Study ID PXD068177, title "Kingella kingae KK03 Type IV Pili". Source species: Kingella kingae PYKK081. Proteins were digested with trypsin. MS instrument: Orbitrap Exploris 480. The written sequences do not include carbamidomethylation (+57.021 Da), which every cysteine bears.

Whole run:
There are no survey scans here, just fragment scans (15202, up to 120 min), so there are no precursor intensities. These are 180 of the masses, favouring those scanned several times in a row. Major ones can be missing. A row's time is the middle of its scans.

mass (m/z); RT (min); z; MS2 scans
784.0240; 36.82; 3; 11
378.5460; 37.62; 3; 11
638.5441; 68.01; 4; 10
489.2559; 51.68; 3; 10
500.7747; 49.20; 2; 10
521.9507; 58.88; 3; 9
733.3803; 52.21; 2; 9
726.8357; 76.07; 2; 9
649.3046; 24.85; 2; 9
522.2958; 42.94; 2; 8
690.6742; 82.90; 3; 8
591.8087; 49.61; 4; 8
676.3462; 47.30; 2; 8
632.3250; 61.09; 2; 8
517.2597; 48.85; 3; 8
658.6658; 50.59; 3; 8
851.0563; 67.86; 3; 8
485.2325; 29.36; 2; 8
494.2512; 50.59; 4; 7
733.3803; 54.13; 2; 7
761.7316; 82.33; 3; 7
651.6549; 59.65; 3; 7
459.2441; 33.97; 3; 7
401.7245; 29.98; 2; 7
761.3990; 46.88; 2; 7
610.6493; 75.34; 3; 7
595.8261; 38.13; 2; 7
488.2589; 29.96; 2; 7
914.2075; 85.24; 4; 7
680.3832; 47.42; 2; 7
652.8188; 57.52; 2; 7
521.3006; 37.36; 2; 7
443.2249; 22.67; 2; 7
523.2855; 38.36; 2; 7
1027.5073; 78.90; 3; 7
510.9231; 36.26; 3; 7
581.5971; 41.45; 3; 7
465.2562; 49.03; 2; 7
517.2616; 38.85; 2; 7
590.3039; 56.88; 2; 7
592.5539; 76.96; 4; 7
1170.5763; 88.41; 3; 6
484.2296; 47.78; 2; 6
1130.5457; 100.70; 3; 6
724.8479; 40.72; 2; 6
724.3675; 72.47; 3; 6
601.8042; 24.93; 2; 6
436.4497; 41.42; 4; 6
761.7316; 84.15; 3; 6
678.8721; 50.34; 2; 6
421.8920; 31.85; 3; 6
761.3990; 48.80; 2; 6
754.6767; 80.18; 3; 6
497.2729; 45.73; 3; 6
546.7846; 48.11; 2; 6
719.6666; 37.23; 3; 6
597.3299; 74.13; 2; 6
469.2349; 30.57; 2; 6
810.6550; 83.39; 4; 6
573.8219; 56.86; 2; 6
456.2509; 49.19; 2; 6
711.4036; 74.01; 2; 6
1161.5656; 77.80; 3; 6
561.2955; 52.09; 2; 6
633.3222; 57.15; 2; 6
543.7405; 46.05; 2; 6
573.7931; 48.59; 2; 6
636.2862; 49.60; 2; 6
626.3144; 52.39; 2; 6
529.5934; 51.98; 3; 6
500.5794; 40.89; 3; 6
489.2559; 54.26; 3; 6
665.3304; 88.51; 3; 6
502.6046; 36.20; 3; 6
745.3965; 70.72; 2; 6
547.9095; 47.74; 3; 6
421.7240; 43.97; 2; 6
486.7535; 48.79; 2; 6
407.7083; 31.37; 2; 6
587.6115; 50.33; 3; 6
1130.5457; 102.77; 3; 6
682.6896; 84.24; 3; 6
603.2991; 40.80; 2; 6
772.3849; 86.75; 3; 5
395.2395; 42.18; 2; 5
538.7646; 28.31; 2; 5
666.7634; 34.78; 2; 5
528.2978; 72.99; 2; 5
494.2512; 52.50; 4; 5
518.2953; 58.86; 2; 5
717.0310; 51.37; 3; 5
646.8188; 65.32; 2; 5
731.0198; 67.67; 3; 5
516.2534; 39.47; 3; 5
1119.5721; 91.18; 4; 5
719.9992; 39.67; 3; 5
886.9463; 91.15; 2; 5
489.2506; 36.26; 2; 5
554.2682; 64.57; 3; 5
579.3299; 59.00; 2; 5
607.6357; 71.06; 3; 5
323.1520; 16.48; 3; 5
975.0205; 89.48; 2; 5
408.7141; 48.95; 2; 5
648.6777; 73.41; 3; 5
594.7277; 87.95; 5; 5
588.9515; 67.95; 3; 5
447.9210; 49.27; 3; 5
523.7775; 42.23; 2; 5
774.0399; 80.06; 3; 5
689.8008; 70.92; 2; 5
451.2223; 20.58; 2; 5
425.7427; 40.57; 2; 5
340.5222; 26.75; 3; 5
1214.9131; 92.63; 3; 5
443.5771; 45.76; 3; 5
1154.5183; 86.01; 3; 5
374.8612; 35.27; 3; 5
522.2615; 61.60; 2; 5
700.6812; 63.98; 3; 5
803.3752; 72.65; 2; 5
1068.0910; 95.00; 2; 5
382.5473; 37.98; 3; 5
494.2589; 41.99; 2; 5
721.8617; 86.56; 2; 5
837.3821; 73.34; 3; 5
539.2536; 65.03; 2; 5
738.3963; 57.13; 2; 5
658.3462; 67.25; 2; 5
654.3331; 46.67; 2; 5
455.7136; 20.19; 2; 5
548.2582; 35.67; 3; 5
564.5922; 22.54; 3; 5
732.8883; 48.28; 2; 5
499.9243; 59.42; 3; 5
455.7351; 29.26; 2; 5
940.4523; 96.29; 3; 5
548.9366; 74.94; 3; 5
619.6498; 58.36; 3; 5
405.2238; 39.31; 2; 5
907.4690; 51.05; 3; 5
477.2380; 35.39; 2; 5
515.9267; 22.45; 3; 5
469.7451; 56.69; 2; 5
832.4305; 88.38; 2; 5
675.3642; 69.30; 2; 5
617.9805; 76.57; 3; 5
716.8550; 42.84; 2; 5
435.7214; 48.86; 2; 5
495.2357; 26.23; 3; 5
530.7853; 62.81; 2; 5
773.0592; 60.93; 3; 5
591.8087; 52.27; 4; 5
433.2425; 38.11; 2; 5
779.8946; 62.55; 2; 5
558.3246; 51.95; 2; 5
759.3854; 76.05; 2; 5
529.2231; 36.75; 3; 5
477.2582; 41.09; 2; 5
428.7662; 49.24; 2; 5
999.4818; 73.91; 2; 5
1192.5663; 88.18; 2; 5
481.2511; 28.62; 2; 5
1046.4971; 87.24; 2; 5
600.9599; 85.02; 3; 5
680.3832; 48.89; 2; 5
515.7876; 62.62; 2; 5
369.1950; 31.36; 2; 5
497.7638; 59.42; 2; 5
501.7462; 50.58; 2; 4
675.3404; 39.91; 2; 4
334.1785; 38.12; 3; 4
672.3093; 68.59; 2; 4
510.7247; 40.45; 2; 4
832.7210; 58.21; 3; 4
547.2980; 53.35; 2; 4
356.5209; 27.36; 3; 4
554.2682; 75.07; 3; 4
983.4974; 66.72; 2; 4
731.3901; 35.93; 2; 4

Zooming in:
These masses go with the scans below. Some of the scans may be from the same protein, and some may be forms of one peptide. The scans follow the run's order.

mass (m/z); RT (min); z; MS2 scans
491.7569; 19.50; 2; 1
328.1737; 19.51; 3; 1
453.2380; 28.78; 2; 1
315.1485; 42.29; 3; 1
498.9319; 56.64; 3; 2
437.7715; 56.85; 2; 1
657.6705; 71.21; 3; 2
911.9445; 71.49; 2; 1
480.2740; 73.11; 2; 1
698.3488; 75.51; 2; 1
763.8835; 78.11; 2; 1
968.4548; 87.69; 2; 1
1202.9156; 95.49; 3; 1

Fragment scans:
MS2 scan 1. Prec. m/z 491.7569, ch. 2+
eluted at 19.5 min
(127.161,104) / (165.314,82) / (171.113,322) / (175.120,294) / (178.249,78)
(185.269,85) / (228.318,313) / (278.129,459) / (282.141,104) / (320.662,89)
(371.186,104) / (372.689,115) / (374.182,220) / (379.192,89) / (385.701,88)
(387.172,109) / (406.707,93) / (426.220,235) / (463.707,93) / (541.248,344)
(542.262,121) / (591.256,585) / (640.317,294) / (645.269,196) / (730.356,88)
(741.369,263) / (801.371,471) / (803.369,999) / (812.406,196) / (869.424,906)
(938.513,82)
Assignments: y1 +R 175.120 | y3 +NH 426.220 | y4 +D 541.248 | y5 +V 640.317 | y5²⁺ 320.662 | y6 +T 741.369 | y6²⁺ 371.186 | y7 +A 812.406 | y7²⁺ 406.707 | y8 +G 869.424 | b2 +IG 171.113
Proposed peptide: IGATVDNHR (0.99)
Protein: Heme/hemopexin utilization protein C (hxuC, A0AAX2J509)

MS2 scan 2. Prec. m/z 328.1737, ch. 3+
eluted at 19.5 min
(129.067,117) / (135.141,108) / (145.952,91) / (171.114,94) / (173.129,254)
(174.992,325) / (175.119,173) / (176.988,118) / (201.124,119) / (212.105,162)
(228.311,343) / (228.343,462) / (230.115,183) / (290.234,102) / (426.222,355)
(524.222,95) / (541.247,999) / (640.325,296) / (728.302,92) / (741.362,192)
Same neutral mass as scan 1, at another charge and at about the same time. Recurring here: scan 1's b2, y1, y3, y4, y5 and y6.
Assignments: y1 +R 175.119 | y3 +NH 426.222 | y4 +D 541.247 | y5 +V 640.325 | y6 +T 741.362 | b2 +IG 171.114 | y4-NH3 524.222 | internal-GA 129.067 | internal-TV-CO 173.129 | internal-TV 201.124 | internal-GAT-H2O 212.105 | internal-GAT 230.115
Proposed peptide: IGATVDNHR (0.99)
Protein: Heme/hemopexin utilization protein C (hxuC, A0AAX2J509)

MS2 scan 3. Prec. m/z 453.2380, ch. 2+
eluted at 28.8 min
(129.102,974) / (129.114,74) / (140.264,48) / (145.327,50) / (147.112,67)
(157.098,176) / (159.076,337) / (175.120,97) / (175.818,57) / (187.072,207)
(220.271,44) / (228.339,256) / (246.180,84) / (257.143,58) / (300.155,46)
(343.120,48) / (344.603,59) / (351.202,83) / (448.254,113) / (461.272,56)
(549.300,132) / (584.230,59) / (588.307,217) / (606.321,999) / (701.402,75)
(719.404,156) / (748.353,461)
Assignments: y1 +R 175.120 | y4 +TTA 448.254 | y5 +T 549.300 | y6 +G 606.321 | y7 +L 719.404 | b2 +DA 187.072 | b3 +L 300.155 | y6-H2O 588.307 | y7-H2O 701.402 | y7-H2O²⁺ 351.202 | a2 159.076 | imm(R) 129.114
Proposed peptide: DALGTTTAR (0.99)
Protein: Heme/hemopexin utilization protein C (hxuC, A0AAX2J509)

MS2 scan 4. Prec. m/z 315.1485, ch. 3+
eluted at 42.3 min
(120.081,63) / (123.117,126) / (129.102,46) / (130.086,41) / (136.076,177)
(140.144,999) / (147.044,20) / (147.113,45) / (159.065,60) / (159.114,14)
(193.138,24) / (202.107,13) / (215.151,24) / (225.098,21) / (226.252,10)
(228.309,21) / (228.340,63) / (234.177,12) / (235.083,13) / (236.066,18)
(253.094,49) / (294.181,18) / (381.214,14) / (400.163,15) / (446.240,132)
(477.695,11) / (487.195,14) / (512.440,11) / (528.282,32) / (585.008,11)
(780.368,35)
Assignments: y1 +K 147.113 | y2 +F 294.181 | y3 +S 381.214 | y4 +F 528.282 | y6 +DH 780.368 | y1-H2O 129.102 | y1-NH3 130.086 | imm(F) 120.081 | imm(Y) 136.076
Proposed peptide: YDHFSFK (0.99)
Protein: Heme/hemopexin utilization protein C (hxuC, A0AAX2J509)

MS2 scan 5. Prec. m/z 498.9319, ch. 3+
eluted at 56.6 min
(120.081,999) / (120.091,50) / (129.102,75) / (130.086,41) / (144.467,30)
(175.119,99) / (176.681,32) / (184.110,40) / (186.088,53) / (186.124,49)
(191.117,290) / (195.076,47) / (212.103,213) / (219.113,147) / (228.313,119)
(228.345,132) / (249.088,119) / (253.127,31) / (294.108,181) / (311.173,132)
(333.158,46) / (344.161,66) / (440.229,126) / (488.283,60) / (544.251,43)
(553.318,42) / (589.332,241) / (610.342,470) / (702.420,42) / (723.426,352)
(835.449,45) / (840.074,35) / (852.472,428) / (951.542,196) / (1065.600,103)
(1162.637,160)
Assignments: y1 +R 175.119 | y4 +IQH 553.318 | y5 +G 610.342 | y6 +I 723.426 | y7 +E 852.472 | y8 +V 951.542 | y9 +N 1065.600 | y10 +P 1162.637 | b2 +FA 219.113 | b3 +N 333.158 | b5 +PN 544.251 | y7-NH3 835.449 | a2 191.117 | internal-NP-CO 184.110 | internal-AN 186.088 | internal-NP 212.103 | internal-PNV 311.173 | imm(F) 120.081
Proposed peptide: FANPNVEIGIQHR (0.99)
Protein: Heme/hemopexin utilization protein C (hxuC, A0AAX2J509)

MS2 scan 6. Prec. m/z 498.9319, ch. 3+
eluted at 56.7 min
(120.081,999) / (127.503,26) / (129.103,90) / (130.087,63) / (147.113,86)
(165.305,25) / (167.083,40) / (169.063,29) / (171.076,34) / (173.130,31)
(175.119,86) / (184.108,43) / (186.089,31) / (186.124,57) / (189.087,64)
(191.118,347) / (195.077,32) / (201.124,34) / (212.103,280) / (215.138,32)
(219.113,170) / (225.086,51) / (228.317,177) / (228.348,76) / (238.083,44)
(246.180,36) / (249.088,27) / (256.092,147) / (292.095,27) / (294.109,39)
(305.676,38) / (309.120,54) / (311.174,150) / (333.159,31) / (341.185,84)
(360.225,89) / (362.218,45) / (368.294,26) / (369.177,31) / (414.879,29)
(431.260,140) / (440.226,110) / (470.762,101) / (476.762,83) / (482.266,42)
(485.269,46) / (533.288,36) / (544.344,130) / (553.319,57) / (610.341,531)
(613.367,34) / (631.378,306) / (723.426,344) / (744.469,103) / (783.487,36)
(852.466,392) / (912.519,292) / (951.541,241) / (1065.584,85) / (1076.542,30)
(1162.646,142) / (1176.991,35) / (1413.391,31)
The same precursor as scan 5 and at about the same time. Recurring here: scan 5's y1, y4, y5, y6, y7, y8, y9 and y10.
Assignments: y1 +R 175.119 | y4 +IQH 553.319 | y5 +G 610.341 | y5²⁺ 305.676 | y6 +I 723.426 | y6²⁺ 362.218 | y7 +E 852.466 | y8 +V 951.541 | y9 +N 1065.584 | y9²⁺ 533.288 | y10 +P 1162.646 | b2 +FA 219.113 | b3 +N 333.159 | a2 191.118 | internal-NP-CO 184.108 | internal-AN 186.089 | internal-NP 212.103 | internal-PNV 311.174 | imm(F) 120.081
Proposed peptide: FANPNVEIGIQHR (0.99)
Protein: Heme/hemopexin utilization protein C (hxuC, A0AAX2J509)

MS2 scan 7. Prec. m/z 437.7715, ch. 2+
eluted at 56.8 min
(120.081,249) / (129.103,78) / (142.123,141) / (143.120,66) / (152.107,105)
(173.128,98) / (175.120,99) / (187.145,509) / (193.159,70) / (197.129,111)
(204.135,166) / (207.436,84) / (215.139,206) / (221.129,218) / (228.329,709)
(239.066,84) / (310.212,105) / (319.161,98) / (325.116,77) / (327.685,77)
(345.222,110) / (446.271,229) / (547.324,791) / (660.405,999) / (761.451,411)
Assignments: y1 +R 175.120 | y3 +GL 345.222 | y4 +T 446.271 | y5 +T 547.324 | y6 +L 660.405 | y7 +T 761.451 | b2 +LT 215.139 | b2-H2O 197.129 | b3-H2O 310.212 | a2 187.145
Proposed peptide: LTLTTGLR (0.99)
Protein: Heme/hemopexin utilization protein C (hxuC, A0AAX2J509)

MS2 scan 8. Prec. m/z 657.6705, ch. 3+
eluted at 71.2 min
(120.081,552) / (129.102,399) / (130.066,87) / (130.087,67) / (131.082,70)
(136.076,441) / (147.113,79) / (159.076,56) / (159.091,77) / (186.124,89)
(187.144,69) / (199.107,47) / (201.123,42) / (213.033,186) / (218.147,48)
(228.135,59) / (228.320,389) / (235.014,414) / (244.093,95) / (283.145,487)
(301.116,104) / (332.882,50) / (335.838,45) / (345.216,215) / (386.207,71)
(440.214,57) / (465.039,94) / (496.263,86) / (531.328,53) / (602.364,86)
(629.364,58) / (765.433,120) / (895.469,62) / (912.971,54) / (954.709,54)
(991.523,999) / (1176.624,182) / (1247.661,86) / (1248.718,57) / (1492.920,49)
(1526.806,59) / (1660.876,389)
Assignments: y5 531.328 | y6 +A 602.364 | y7 +Y 765.433 | y9 +PE 991.523 | y9²⁺ 496.263 | y11 +GK 1176.624 | y12 +A 1247.661 | y16 1660.876 | a2 283.145 | internal-AS-CO 131.082 | internal-AS 159.076 | internal-GK 186.124 | internal-NL 228.135 | internal-EN 244.093 | internal-GEN 301.116 | imm(F) 120.081 | imm(Y) 136.076
Proposed peptide: FYGENLAGKPEYASVIGR (0.90)
Protein: Heme/hemopexin utilization protein C (hxuC, A0AAX2J509)

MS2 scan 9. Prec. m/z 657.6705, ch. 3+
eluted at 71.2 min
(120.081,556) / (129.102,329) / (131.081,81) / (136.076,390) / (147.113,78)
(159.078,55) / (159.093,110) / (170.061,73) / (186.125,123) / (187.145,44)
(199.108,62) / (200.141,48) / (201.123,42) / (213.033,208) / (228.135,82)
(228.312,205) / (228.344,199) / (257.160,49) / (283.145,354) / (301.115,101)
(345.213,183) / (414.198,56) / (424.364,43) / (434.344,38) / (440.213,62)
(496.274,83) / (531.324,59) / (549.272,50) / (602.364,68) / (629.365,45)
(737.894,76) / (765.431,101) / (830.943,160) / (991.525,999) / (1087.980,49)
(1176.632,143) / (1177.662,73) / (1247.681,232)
The same precursor as scan 8 and at about the same time. The peaks in common include that scan's y5, y6, y7, y9, y9²⁺, y11 and y12.
Assignments: y5 531.324 | y6 +A 602.364 | y7 +Y 765.431 | y9 +PE 991.525 | y9²⁺ 496.274 | y11 +GK 1176.632 | y12 +A 1247.681 | y14²⁺ +NL 737.894 | y16²⁺ +GE 830.943 | y5-H2O²⁺ 257.160 | a2 283.145 | internal-AS-CO 131.081 | internal-AS 159.078 | internal-GK 186.125 | internal-NL-CO 200.141 | internal-NL 228.135 | internal-GEN 301.115 | internal-GENL 414.198 | imm(F) 120.081 | imm(Y) 136.076
Proposed peptide: FYGENLAGKPEYASVIGR (0.90)
Protein: Heme/hemopexin utilization protein C (hxuC, A0AAX2J509)

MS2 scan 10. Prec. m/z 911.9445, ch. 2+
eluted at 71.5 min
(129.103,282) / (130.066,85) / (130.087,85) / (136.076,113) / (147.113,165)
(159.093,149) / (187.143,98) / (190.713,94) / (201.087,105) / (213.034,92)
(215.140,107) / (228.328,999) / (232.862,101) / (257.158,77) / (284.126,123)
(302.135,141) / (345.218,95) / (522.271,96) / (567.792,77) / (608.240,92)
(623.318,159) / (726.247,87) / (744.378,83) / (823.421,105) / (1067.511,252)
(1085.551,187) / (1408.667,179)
Assignments: y1 +K 147.113 | y9 1067.511 | y13 1408.667 | b2 +AE 201.087 | b3 +T 302.135 | y1-H2O 129.103 | y1-NH3 130.087 | b3-H2O 284.126
Proposed peptide: AETIGANVNFDSQITDK (0.90)
Protein: Heme/hemopexin utilization protein C (hxuC, A0AAX2J509)

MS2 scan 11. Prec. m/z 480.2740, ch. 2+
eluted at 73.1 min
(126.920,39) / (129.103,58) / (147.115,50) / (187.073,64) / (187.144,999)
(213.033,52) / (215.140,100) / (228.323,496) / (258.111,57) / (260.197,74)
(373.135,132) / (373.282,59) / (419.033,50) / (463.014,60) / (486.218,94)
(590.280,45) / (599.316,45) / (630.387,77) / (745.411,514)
Assignments: y1 +K 147.115 | y2 +L 260.197 | y3 +L 373.282 | y6 +AAD 630.387 | y7 +D 745.411 | b2 +TL 215.140 | y1-H2O 129.103 | a2 187.144 | internal-DA 187.073 | internal-DAA 258.111 | internal-DAAD 373.135
Proposed peptide: TLDAADLLK (0.99)
Protein: Heme/hemopexin utilization protein C (hxuC, A0AAX2J509)

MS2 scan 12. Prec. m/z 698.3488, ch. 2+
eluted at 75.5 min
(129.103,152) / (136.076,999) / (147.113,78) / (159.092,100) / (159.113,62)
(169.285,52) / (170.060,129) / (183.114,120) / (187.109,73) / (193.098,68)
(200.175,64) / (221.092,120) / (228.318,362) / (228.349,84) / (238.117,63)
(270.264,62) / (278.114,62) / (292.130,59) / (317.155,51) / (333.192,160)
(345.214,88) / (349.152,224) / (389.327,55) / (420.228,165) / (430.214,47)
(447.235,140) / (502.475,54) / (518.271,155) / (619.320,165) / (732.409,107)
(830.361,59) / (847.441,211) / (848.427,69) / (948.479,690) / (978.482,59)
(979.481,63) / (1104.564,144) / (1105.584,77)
Assignments: y1 +K 147.113 | y2 +W 333.192 | y3 +N 447.235 | y4 +A 518.271 | y5 +T 619.320 | y6 +I 732.409 | y7 +D 847.441 | y8 +T 948.479 | y10 +GV 1104.564 | b3 +AGY 292.130 | b4 +G 349.152 | y1-H2O 129.103 | b5-H2O 430.214 | internal-GY-CO 193.098 | internal-GY 221.092 | internal-GYG 278.114 | imm(Y) 136.076 | imm(W) 159.092
Proposed peptide: AGYGVTDITANWK (0.99)
Protein: Heme/hemopexin utilization protein C (hxuC, A0AAX2J509)

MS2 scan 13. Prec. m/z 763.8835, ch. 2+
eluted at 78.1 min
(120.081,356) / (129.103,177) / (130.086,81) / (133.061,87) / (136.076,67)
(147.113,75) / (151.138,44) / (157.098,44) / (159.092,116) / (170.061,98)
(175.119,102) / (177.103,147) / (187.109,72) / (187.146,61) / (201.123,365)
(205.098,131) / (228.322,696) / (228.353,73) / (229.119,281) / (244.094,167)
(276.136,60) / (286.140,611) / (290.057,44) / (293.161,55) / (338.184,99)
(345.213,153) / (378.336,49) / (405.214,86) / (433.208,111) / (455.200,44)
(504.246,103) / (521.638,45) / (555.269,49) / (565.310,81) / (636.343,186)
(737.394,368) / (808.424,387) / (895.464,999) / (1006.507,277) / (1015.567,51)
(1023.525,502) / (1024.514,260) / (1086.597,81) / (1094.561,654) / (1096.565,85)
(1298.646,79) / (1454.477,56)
Assignments: y1 +R 175.119 | y2 +Y 338.184 | y4 +NI 565.310 | y5 +A 636.343 | y6 +T 737.394 | y7 +A 808.424 | y8 +S 895.464 | y9 +Q 1023.525 | y10 +A 1094.561 | y12 +GF 1298.646 | b2 +DL 229.119 | b3 +G 286.140 | b4 +F 433.208 | b5 +A 504.246 | a2 201.123 | a4 405.214 | internal-GF-CO 177.103 | internal-GF 205.098 | internal-GFA 276.136 | imm(F) 120.081 | imm(Y) 136.076
Proposed peptide: DLGFAQSATANIYR (0.99)
Protein: Heme/hemopexin utilization protein C (hxuC, A0AAX2J509)

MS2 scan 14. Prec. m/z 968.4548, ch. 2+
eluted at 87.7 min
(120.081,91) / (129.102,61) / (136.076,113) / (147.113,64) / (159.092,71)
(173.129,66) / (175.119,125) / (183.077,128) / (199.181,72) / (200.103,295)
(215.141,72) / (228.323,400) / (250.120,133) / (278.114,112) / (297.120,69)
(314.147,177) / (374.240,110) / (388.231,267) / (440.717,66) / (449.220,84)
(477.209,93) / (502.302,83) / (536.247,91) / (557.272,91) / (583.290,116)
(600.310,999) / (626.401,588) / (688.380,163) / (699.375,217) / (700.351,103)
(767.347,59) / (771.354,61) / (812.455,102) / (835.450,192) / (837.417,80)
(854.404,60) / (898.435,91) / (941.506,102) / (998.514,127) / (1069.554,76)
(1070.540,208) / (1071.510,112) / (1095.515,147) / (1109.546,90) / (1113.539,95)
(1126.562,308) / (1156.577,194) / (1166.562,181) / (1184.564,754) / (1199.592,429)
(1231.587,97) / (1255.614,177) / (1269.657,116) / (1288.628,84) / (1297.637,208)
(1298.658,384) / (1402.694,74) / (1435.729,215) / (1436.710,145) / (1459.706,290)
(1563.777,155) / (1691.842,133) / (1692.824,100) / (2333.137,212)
Assignments: y1 +K 147.113 | y3 +NI 374.240 | y4 +Q 502.302 | y5 +W 688.380 | y6 +F 835.450 | y7 +Y 998.514 | y8 +A 1069.554 | y9 +G 1126.562 | y10 +E 1255.614 | y11 +F 1402.694 | y12 +G 1459.706 | b2 +AQ 200.103 | b3 +N 314.147 | b4 +Y 477.209 | y1-H2O 129.102 | y9-NH3 1109.546 | b2-NH3 183.077 | b3-NH3 297.120 | a4 449.220 | imm(F) 120.081 | imm(Y) 136.076 | imm(W) 159.092
Proposed peptide: AQNYGFEGAYFWQNIK (0.99)
Protein: Heme/hemopexin utilization protein C (hxuC, A0AAX2J509)
Another precursor seems to contribute: ISDNRNPTASGALIEDGENLLQQHVEEEIVPDNVR, charge 4, m/z 968.73; its peaks: y1 175.119 | y3 388.231 | y5 600.310 | b8 898.435 | y8 941.506 | b11 1113.539 | b12 1184.564 | y10 1199.592 | y11 1298.658 | y12 1435.729 | y13 1563.777 | y14 1691.842 | y20 2333.137

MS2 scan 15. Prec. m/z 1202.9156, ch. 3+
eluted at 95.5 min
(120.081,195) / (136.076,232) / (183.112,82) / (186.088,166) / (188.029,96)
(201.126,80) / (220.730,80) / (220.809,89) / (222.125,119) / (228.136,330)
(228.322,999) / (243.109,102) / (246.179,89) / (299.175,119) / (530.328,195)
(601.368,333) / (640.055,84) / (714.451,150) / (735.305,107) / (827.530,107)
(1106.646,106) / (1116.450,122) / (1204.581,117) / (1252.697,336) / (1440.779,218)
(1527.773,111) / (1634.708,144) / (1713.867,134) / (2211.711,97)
Assignments: y2 +VK 246.179 | y5 +GNI 530.328 | y6 +A 601.368 | y7 +L 714.451 | y8 +L 827.530 | y11 +FDY 1252.697 | y13 +GM 1440.779 | y14 +S 1527.773 | b2 +IN 228.136 | b3 +A 299.175 | b11 1116.450 | b16 1634.708 | internal-NA 186.088 | internal-NAG 243.109 | imm(F) 120.081 | imm(Y) 136.076
Proposed peptide: INAGYSSNDGHNYGLALFGQSGMFDYLLAGNIVK (0.90)
Protein: Heme/hemopexin utilization protein C (hxuC, A0AAX2J509)

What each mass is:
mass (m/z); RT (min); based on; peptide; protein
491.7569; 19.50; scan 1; IGATVDNHR; hxuC
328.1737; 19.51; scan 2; IGATVDNHR; hxuC
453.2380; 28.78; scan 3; DALGTTTAR; hxuC
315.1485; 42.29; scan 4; YDHFSFK; hxuC
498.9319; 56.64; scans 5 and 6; FANPNVEIGIQHR; hxuC
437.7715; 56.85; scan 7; LTLTTGLR; hxuC
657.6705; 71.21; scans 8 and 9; FYGENLAGKPEYASVIGR; hxuC
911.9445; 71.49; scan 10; AETIGANVNFDSQITDK; hxuC
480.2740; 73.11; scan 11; TLDAADLLK; hxuC
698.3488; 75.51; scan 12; AGYGVTDITANWK; hxuC
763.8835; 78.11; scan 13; DLGFAQSATANIYR; hxuC
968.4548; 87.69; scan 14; AQNYGFEGAYFWQNIK; hxuC
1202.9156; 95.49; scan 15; INAGYSSNDGHNYGLALFGQSGMFDYLLAGNIVK; hxuC

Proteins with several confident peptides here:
- Scans 1, 2, 3, 4, 5, 6, 7, 8, 9, 10, 11, 12, 13, 14 and 15: 12 peptides of Heme/hemopexin utilization protein C (hxuC, A0AAX2J509). These scans cover residues 146-154, 165-198, 232-240, 292-305, 334-350, 396-410, 486-510, 555-572, 582-594 and 620-632 of its 679 residues.